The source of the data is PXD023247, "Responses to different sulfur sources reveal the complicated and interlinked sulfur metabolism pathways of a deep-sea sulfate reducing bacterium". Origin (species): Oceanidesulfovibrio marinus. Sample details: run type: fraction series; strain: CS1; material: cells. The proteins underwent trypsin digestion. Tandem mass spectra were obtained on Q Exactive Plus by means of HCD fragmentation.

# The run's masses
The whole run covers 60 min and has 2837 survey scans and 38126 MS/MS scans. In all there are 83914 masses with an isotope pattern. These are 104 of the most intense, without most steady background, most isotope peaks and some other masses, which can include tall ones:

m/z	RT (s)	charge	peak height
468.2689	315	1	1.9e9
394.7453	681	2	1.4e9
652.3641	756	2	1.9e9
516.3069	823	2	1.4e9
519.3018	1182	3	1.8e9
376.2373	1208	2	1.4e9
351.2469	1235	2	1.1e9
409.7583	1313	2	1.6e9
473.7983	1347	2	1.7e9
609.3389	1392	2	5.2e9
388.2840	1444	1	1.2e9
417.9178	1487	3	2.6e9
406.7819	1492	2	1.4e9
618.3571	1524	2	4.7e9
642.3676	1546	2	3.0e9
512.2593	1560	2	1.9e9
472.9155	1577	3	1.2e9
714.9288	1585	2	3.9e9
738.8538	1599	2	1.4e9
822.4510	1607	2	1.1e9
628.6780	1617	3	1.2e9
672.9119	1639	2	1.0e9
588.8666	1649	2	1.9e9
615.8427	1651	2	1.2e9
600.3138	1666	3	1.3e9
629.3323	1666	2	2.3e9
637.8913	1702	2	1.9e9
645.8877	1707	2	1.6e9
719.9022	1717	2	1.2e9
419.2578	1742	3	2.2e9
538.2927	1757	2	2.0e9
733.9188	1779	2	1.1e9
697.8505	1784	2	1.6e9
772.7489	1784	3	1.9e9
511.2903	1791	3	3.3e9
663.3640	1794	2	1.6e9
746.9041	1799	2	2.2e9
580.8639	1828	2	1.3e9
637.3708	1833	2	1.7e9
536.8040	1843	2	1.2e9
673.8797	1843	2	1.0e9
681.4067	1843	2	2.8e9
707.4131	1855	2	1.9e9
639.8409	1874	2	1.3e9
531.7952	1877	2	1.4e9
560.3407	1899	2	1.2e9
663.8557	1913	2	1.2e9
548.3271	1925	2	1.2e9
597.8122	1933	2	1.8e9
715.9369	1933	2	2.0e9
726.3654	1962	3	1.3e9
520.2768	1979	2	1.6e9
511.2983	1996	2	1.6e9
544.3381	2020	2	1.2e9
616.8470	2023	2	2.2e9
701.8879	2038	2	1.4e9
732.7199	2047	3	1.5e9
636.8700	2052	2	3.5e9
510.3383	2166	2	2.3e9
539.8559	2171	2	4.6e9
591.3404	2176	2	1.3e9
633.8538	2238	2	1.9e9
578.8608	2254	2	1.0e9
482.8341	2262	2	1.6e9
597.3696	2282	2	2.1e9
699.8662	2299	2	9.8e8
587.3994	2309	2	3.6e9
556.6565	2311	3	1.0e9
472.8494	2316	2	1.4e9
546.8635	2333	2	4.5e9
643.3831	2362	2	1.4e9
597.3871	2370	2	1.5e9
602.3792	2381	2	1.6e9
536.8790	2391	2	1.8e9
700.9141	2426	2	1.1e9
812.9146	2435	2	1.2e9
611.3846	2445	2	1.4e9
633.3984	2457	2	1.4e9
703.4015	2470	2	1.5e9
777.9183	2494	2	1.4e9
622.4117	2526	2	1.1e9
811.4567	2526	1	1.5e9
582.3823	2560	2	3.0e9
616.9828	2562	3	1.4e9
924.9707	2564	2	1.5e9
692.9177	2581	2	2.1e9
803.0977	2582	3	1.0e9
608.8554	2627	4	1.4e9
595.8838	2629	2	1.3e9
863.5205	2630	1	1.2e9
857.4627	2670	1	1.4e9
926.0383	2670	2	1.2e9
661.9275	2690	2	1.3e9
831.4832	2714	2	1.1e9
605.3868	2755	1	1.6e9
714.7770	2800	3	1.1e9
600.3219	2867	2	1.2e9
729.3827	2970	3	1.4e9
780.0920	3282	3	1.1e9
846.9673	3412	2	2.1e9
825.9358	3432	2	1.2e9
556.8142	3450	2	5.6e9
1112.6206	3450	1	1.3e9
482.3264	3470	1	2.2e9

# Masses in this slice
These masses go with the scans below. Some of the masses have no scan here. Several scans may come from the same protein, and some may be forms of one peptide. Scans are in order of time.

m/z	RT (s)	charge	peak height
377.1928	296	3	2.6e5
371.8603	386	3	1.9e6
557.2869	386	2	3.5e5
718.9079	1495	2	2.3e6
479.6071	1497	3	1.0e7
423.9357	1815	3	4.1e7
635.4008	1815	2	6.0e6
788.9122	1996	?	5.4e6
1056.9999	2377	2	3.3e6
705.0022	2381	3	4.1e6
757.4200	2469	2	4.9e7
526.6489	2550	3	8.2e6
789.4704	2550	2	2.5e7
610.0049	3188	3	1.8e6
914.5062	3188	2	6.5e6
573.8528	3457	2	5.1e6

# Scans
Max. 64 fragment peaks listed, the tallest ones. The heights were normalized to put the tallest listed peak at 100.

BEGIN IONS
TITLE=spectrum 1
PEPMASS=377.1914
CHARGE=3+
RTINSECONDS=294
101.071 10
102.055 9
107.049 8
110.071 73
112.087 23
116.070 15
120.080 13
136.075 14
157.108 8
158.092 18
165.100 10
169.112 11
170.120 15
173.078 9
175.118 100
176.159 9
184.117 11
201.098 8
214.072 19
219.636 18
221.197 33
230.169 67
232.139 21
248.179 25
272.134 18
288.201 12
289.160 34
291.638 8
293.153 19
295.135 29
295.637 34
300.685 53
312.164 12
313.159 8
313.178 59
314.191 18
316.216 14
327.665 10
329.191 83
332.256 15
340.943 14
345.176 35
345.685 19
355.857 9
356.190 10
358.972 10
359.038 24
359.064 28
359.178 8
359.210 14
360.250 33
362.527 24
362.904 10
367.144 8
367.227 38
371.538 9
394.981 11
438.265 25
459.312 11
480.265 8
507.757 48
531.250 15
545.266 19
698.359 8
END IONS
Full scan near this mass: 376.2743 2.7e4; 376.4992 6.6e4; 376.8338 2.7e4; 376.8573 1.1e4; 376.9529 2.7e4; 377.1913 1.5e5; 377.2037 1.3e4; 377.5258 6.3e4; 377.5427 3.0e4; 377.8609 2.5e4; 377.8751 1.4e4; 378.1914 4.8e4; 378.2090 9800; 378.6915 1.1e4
Best candidate: [TMT6plex]-HAM[Oxidation]SEPGR
Estimated confidence: 98%
Lower-ranked matches: none in contention
Ion assignments: 102.055 immonium E; 110.071 immonium H; 112.087 immonium R-NH3; 157.108 y1-H2O; 158.092 y1-NH3; 165.100 y3++; 175.118 y1; 184.117 b1++; 219.636 b2++; 230.169 tag ion; 232.139 y2; 293.153 b3++; 312.164 y3-NH3; 327.665 b4-H2O++; 329.191 y3; 355.857 precursor-CH4SO+++; 356.190 precursor-CH4SO+++ isotope; 367.227 b1; 438.265 b2; 545.266 y5

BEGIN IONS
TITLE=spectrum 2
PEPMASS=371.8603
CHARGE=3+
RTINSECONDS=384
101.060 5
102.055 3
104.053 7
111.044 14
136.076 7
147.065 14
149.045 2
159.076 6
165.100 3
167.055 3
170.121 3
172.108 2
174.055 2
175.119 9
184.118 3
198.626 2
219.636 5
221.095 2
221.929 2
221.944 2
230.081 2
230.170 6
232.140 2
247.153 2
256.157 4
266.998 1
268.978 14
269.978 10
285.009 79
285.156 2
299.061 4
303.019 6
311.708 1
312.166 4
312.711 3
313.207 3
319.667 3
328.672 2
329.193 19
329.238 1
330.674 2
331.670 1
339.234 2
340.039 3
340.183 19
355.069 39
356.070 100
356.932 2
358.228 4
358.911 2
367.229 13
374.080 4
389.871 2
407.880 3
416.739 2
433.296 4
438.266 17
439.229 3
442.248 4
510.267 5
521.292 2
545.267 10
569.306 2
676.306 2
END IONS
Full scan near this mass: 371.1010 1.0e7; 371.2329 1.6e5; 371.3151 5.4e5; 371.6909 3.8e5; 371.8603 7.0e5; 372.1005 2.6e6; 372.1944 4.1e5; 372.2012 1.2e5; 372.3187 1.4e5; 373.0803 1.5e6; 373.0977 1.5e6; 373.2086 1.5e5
Against scan 1, the neutral mass is about 15.99 Da lighter. Recurring here: scan 1's b1++, b2, b2++, y1, y2, y3, y3++ and y5. Moved by the same mass, divided by the ion's charge: that scan's b3++ to 285.156.
Best candidate: [TMT6plex]-HAMSEPGR
Estimated confidence: 99%
Lower-ranked matches: none in contention
Ion assignments: 102.055 immonium E; 104.053 immonium M; 165.100 y3++; 175.119 y1; 184.118 b1++; 219.636 b2++; 230.170 tag ion; 232.140 y2; 285.156 b3++; 312.166 y3-NH3; 319.667 b4-H2O++; 328.672 b4++; 329.193 y3; 339.234 a1; 367.229 b1; 438.266 b2; 545.267 y5; 569.306 b3; 676.306 y6

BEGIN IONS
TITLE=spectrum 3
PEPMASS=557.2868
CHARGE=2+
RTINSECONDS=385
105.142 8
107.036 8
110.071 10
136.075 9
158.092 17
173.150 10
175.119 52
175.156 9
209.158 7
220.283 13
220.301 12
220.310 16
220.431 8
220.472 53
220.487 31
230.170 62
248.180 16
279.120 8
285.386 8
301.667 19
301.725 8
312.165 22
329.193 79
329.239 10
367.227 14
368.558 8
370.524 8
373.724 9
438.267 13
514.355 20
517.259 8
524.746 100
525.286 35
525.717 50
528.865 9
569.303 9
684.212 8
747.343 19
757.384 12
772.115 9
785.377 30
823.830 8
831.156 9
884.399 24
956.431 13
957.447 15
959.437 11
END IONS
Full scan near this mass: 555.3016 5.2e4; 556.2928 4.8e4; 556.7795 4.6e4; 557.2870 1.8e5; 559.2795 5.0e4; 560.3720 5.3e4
The same neutral mass as scan 2, at another charge and at about the same time. The peaks in common include that scan's b1, b2, b3, y1 and y3.
Best candidate: [TMT6plex]-HAMSEPGR
Estimated confidence: 95%
Lower-ranked matches: none in contention
Ion assignments: 110.071 immonium H; 158.092 y1-NH3; 175.119 y1; 230.170 tag ion; 312.165 y3-NH3; 329.193 y3; 367.227 b1; 438.267 b2; 569.303 b3; 747.343 y7; 757.384 a5; 785.377 b5

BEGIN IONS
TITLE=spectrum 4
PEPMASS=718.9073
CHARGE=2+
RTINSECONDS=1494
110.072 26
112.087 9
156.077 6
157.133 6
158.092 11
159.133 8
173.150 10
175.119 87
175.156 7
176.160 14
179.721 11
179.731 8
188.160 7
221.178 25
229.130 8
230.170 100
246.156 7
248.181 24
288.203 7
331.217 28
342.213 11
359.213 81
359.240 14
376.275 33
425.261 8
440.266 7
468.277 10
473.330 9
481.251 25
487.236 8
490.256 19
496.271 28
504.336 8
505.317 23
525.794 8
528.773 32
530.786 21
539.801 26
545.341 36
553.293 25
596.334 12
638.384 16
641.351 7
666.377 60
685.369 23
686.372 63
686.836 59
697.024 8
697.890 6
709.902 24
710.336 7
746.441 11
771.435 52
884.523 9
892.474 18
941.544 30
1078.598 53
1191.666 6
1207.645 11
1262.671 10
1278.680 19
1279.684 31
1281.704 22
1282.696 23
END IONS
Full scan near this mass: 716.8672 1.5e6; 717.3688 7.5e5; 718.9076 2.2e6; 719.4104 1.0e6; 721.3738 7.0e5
Best candidate: [TMT6plex]-EHGLPESVLAR
Estimated confidence: 99%
Lower-ranked matches: none in contention
Ion assignments: 110.072 immonium H; 112.087 immonium R-NH3; 158.092 y1-NH3; 175.119 y1; 229.130 y2-NH3; 230.170 tag ion; 246.156 y2; 331.217 a1; 342.213 y3-NH3; 359.213 b1; 359.240 y3; 468.277 a2; 481.251 b7-H2O++; 490.256 b7++; 496.271 b2; 530.786 b8-H2O++; 545.341 y5; 553.293 b3; 596.334 b9++; 638.384 a4; 666.377 b4; 709.902 precursor-H2O++; 771.435 y7; 884.523 y8; 892.474 b6; 941.544 y9; 1078.598 y10; 1191.666 b9

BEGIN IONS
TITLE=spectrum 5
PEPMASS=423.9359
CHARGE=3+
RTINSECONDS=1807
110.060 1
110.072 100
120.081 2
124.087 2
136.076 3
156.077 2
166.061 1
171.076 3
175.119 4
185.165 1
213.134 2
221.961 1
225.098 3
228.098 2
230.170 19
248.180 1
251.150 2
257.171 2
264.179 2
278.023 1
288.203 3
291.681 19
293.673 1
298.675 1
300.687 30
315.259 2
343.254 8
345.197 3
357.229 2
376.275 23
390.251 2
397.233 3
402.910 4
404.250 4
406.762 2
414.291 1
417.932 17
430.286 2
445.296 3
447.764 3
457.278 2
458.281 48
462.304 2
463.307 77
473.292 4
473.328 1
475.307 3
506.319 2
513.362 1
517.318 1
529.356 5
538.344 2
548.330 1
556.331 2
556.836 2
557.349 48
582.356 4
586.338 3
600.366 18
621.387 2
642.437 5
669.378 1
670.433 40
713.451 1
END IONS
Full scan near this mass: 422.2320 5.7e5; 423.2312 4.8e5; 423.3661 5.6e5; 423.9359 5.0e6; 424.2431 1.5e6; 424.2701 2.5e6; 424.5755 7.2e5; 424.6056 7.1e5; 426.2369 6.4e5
Best candidate: [TMT6plex]-LDVLHSK[TMT6plex]
Estimated confidence: 99%
Lower-ranked matches: none in contention
Ion assignments: 110.072 immonium H; 225.098 int. HS; 230.170 tag ion; 251.150 int. LH; 291.681 y3-H2O++; 300.687 y3++; 315.259 a1; 343.254 b1; 357.229 y4++; 376.275 y1; 404.250 b5++; 406.762 y5++; 417.932 precursor-H2O+++; 430.286 a2; 445.296 y2-H2O; 447.764 b6++; 458.281 b2; 463.307 y2; 529.356 a3; 557.349 b3; 582.356 y3-H2O; 600.366 y3; 642.437 a4; 670.433 b4; 713.451 y4

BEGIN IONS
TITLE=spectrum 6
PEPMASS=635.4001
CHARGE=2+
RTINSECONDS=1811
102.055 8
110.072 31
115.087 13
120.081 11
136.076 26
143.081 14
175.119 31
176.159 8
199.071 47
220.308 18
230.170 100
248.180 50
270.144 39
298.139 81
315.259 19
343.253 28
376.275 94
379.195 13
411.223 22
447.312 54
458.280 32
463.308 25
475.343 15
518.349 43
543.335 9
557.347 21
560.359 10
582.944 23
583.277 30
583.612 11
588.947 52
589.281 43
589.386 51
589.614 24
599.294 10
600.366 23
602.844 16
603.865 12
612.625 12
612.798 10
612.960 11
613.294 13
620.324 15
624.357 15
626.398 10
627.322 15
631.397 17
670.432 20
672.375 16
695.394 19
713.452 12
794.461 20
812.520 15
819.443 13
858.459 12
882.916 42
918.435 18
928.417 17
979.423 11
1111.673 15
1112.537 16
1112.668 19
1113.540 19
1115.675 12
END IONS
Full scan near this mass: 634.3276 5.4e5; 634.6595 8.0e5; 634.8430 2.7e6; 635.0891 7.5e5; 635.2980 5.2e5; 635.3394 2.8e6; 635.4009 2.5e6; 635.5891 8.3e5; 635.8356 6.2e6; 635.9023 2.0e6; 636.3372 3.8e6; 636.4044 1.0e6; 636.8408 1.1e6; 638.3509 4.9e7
The same neutral mass as scan 5, in a different charge state and at about the same time. The peaks in common include scan 5's b1, b2, b3, b4, y1, y2, y3 and y4.
Best candidate: [TMT6plex]-LDVLHSK[TMT6plex]
Estimated confidence: 99%
Lower-ranked matches: none in contention
Ion assignments: 110.072 immonium H; 230.170 tag ion; 315.259 a1; 343.253 b1; 376.275 y1; 458.280 b2; 463.308 y2; 557.347 b3; 600.366 y3; 626.398 precursor-H2O++; 670.432 b4; 713.452 y4; 812.520 y5

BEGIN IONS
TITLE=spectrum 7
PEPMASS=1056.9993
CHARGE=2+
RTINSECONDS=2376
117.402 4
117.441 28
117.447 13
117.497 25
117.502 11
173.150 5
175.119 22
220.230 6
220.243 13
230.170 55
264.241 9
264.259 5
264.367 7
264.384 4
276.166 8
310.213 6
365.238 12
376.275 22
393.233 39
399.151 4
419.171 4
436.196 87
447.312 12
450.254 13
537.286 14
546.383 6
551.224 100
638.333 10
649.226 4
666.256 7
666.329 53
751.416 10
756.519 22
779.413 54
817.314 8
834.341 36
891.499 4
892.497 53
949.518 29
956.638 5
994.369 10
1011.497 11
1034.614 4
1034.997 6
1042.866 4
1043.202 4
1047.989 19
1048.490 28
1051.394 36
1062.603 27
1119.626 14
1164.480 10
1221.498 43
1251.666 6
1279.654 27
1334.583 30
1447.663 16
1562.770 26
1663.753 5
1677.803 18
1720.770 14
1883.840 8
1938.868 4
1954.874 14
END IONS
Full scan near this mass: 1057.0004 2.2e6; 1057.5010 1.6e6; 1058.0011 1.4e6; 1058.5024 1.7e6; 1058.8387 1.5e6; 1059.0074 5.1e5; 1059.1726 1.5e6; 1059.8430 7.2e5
Best candidate: [TMT6plex]-YGSEILGLGC[Carbamidomethyl]PADDC[Carbamidomethyl]TR
Estimated confidence: 99%
Lower-ranked matches: none in contention
Ion assignments: 175.119 y1; 230.170 tag ion; 276.166 y2; 365.238 a1; 393.233 b1; 399.151 int. PADD; 419.171 y3-NH3; 436.196 y3; 450.254 b2; 537.286 b3; 551.224 y4; 638.333 a4; 649.226 y5-NH3; 666.256 y5; 666.329 b4; 751.416 a5; 779.413 b5; 817.314 y7-NH3; 834.341 y7; 892.497 b6; 949.518 b7; 994.369 y8; 1034.614 a8; 1047.989 precursor-H2O++; 1048.490 precursor-NH3++; 1051.394 y9; 1062.603 b8; 1119.626 b9; 1164.480 y10; 1221.498 y11; 1251.666 a10; 1279.654 b10; 1334.583 y12; 1447.663 y13; 1562.770 b13; 1663.753 y15; 1677.803 b14; 1720.770 y16; 1938.868 b16

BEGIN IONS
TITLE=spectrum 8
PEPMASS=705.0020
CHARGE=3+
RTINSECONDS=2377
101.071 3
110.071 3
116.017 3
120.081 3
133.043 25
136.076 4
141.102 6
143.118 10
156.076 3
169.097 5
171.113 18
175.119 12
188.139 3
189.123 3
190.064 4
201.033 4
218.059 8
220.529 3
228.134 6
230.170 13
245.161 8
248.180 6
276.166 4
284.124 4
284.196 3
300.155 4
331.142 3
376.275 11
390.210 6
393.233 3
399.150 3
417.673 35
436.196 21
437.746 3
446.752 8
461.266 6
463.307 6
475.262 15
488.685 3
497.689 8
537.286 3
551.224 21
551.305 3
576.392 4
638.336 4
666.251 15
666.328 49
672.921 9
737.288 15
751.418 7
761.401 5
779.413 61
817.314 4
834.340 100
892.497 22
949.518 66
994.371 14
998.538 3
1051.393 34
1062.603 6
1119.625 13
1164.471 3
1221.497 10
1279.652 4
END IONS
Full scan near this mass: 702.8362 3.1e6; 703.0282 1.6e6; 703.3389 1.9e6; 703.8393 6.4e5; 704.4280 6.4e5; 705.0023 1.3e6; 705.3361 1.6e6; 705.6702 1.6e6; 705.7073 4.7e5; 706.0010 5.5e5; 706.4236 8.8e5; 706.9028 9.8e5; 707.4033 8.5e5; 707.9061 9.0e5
Same neutral mass as scan 7, in a different charge state and at about the same time. Recurring here: that scan's y3, y4, y5, y7, y8, y9, y10 and y11.
Best candidate: [TMT6plex]-YGSEILGLGC[Carbamidomethyl]PADDC[Carbamidomethyl]TR
Estimated confidence: 99%
Lower-ranked matches: none in contention
Ion assignments: 133.043 immonium C(cam); 136.076 immonium Y; 141.102 int. PA-CO; 143.118 int. LG-CO; 169.097 int. PA; 171.113 int. LG; 175.119 y1; 190.064 int. GC[Carbamidomethyl]-CO; 218.059 int. GC[Carbamidomethyl]; 228.134 int. GLG; 230.170 tag ion; 276.166 y2; 284.124 int. PAD; 284.196 int. ILG; 331.142 int. LGC[Carbamidomethyl]; 393.233 b1; 399.150 int. PADD; 417.673 y7++; 436.196 y3; 488.685 y8-H2O++; 497.689 y8++; 537.286 b3; 551.224 y4; 638.336 a4; 666.251 y5; 666.328 b4; 737.288 y6; 751.418 a5; 761.401 b5-H2O; 779.413 b5; 817.314 y7-NH3; 834.340 y7; 892.497 b6; 949.518 b7; 994.371 y8; 1051.393 y9; 1062.603 b8; 1119.625 b9; 1164.471 y10; 1221.497 y11; 1279.652 b10

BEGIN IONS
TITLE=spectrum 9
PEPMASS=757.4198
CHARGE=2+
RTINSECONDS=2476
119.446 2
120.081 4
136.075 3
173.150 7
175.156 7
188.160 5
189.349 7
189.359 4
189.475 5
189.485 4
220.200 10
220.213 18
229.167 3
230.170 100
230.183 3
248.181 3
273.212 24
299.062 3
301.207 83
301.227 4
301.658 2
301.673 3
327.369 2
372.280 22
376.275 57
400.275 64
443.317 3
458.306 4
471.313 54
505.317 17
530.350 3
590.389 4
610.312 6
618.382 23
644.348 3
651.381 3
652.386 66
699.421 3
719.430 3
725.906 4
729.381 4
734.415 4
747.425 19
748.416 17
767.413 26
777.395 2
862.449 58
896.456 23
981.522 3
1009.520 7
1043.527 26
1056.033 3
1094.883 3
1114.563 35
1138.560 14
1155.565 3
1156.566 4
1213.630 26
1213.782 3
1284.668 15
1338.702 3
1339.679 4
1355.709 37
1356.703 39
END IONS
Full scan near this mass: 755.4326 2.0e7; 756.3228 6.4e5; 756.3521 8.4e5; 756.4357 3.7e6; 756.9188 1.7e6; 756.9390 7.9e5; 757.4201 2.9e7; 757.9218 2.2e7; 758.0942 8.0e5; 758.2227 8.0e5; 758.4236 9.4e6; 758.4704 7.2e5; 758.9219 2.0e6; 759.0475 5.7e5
Best candidate: [TMT6plex]-AVAFEDFEK[TMT6plex]
Estimated confidence: 99%
Lower-ranked matches: none in contention
Ion assignments: 120.081 immonium F; 230.170 tag ion; 273.212 a1; 301.207 b1; 372.280 a2; 376.275 y1; 400.275 b2; 443.317 a3; 471.313 b3; 505.317 y2; 590.389 a4; 618.382 b4; 652.386 y3; 719.430 a5; 747.425 b5; 748.416 precursor-H2O++; 767.413 y4; 862.449 b6; 896.456 y5; 981.522 a7; 1009.520 b7; 1043.527 y6; 1114.563 y7; 1138.560 b8; 1213.630 y8

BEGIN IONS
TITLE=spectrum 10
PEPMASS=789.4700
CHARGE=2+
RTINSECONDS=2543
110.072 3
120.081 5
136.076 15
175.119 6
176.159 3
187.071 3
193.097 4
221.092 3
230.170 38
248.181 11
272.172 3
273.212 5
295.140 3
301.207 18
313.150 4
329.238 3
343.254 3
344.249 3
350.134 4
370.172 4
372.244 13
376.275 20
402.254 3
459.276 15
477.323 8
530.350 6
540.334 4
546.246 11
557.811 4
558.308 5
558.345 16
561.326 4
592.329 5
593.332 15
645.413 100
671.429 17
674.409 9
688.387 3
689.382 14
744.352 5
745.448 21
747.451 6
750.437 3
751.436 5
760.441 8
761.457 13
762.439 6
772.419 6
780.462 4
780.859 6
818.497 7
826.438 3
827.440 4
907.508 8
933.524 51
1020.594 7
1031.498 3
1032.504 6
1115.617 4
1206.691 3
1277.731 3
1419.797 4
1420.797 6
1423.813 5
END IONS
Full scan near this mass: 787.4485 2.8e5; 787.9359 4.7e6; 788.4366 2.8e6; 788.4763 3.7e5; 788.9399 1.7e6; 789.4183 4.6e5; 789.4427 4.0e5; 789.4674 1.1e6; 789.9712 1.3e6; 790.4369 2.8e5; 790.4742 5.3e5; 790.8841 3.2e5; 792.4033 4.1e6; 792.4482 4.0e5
Best candidate: [TMT6plex]-AASVLFDPATK[TMT6plex]
Estimated confidence: 99%
Lower-ranked matches: none in contention
Ion assignments: 120.081 immonium F; 230.170 tag ion; 273.212 a1; 301.207 b1; 344.249 a2; 372.244 b2; 376.275 y1; 459.276 b3; 477.323 y2; 530.350 y3-H2O; 540.334 b4-H2O; 558.345 b4; 645.413 y4; 671.429 b5; 760.441 y5; 780.462 precursor-H2O++; 818.497 b6; 907.508 y6; 933.524 b7; 1020.594 y7; 1206.691 y9; 1277.731 y10

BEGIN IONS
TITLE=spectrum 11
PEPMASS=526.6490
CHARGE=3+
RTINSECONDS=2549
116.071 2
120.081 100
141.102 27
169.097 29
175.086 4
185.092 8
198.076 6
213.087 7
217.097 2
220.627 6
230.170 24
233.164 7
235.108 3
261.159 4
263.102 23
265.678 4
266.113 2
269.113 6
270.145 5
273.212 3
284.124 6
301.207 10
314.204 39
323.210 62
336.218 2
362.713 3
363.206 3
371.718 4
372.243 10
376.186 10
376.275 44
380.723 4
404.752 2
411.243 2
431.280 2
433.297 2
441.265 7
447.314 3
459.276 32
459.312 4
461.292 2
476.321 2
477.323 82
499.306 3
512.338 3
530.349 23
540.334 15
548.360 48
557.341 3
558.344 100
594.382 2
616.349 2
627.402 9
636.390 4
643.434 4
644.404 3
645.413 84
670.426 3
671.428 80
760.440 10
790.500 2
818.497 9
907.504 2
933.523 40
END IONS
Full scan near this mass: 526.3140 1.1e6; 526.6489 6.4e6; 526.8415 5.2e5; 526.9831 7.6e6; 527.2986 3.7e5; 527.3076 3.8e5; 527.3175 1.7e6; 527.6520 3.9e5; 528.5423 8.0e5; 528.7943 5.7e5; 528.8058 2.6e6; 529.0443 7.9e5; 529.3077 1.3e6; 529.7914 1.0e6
Same neutral mass as scan 10, in a different charge state and at about the same time. The peaks in common include that scan's b5, b6, b7, y1, y2, y4, y5 and y6.
Best candidate: [TMT6plex]-AASVLFDPATK[TMT6plex]
Estimated confidence: 99%
Lower-ranked matches: none in contention
Ion assignments: 120.081 immonium F; 141.102 int. PA-CO; 169.097 int. PA; 185.092 int. DP-CO; 213.087 int. DP; 230.170 tag ion; 233.164 int. LF-CO; 235.108 int. FD-CO; 261.159 int. LF; 263.102 int. FD; 265.678 y3-H2O++; 270.145 int. PAT; 273.212 a1; 284.124 int. DPA; 301.207 b1; 314.204 y4-H2O++; 323.210 y4++; 371.718 y5-H2O++; 372.243 b2; 376.186 int. LFD; 376.275 y1; 380.723 y5++; 431.280 a3; 441.265 b3-H2O; 459.276 b3; 459.312 y2-H2O; 477.323 y2; 530.349 y3-H2O; 540.334 b4-H2O; 548.360 y3; 558.344 b4; 627.402 y4-H2O; 643.434 a5; 645.413 y4; 671.428 b5; 760.440 y5; 790.500 a6; 818.497 b6; 907.504 y6; 933.523 b7

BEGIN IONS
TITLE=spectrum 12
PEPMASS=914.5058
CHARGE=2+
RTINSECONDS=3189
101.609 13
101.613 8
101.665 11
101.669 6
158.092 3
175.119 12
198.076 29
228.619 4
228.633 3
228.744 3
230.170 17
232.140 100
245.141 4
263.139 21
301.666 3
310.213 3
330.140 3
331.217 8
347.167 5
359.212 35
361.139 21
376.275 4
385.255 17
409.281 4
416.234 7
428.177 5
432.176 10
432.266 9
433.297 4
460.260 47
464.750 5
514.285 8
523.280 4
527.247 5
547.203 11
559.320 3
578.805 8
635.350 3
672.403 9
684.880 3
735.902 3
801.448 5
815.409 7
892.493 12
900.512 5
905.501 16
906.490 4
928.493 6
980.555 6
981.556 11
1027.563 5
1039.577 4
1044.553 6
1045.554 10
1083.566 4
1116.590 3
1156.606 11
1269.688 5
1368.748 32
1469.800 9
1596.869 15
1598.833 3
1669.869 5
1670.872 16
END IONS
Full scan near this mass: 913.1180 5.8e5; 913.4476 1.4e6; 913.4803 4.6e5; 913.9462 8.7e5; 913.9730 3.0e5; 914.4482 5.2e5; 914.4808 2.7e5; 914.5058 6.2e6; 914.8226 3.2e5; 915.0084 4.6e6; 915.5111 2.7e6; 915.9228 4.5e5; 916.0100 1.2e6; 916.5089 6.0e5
Best candidate: [TMT6plex]-ETPGSNIVELVIDGR
Estimated confidence: 99%
Lower-ranked matches: none in contention
Ion assignments: 158.092 y1-NH3; 175.119 y1; 230.170 tag ion; 232.140 y2; 330.140 y3-NH3; 331.217 a1; 347.167 y3; 359.212 b1; 432.266 a2; 460.260 b2; 559.320 y5; 672.403 y6; 684.880 y13++; 801.448 y7; 815.409 b6; 900.512 y8; 905.501 precursor-H2O++; 928.493 b7; 1027.563 b8; 1156.606 b9; 1269.688 b10; 1368.748 b11; 1469.800 y14; 1596.869 b13

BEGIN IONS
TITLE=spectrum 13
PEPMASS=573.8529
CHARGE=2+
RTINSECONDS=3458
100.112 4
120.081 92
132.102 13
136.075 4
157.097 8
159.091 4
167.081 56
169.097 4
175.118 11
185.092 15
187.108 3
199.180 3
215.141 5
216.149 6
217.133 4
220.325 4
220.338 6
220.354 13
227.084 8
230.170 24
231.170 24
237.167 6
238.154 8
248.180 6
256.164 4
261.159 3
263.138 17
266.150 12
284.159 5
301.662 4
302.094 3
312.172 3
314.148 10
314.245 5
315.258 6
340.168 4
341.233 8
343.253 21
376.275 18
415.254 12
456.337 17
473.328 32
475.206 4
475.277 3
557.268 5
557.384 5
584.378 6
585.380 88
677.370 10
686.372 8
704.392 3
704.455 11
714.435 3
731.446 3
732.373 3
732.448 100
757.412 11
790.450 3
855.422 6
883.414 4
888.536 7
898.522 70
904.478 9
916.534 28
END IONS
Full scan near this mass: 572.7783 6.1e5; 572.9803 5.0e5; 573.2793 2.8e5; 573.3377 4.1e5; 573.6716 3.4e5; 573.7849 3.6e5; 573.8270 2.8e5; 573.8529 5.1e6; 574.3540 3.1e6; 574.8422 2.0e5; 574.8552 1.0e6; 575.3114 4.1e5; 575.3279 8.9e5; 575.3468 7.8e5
Best candidate: [TMT6plex]-LLEFPSVL
Estimated confidence: 98%
Lower-ranked matches: none in contention
Ion assignments: 120.081 immonium F; 132.102 y1; 157.097 int. PS-CO; 167.081 int. PS-H2O; 169.097 int. SV-H2O; 185.092 int. PS; 187.108 int. SV; 230.170 tag ion; 231.170 y2; 266.150 int. PSV-H2O; 284.159 int. PSV; 315.258 a1; 343.253 b1; 415.254 y4; 456.337 b2; 557.384 a3; 585.380 b3; 704.455 a4; 714.435 b4-H2O; 732.448 b4; 888.536 a6; 898.522 b6-H2O; 916.534 b6

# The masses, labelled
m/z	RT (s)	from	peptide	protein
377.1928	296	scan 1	[TMT6plex]-HAM[Oxidation]SEPGR	mutS2
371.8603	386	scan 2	[TMT6plex]-HAMSEPGR	mutS2
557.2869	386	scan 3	[TMT6plex]-HAMSEPGR	mutS2
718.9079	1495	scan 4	[TMT6plex]-EHGLPESVLAR	mutS2
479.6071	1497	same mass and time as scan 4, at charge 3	[TMT6plex]-EHGLPESVLAR	mutS2
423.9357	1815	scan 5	[TMT6plex]-LDVLHSK[TMT6plex]	mutS2
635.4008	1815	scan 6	[TMT6plex]-LDVLHSK[TMT6plex]	mutS2
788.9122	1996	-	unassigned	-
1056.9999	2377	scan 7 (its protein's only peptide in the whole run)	[TMT6plex]-YGSEILGLGC[Carbamidomethyl]PADDC[Carbamidomethyl]TR	Bifunctional oligoribonuclease/PAP phosphatase NrnA (A0ABX6NLN2) (rests on one peptide)
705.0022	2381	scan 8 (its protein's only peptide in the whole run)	[TMT6plex]-YGSEILGLGC[Carbamidomethyl]PADDC[Carbamidomethyl]TR	Bifunctional oligoribonuclease/PAP phosphatase NrnA (A0ABX6NLN2) (rests on one peptide)
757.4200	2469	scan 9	[TMT6plex]-AVAFEDFEK[TMT6plex]	mutS2
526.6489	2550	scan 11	[TMT6plex]-AASVLFDPATK[TMT6plex]	mutS2
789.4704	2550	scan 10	[TMT6plex]-AASVLFDPATK[TMT6plex]	mutS2
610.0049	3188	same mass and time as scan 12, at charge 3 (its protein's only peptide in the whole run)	[TMT6plex]-ETPGSNIVELVIDGR	STAS/SEC14 domain-containing protein (A0A6P1ZAW5) (rests on one peptide)
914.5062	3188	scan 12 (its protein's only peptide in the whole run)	[TMT6plex]-ETPGSNIVELVIDGR	STAS/SEC14 domain-containing protein (A0A6P1ZAW5) (rests on one peptide)
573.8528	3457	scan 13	[TMT6plex]-LLEFPSVL	mutS2

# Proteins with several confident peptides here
- Scans 1, 2, 3, 4, 5, 6, 9, 10, 11 and 13: 6 peptides of Endonuclease MutS2 (mutS2, A0A6P1ZJC9). These scans cover residues 8-15, 21-28, 281-287, 473-483, 505-515 and 629-637 of its 790 residues.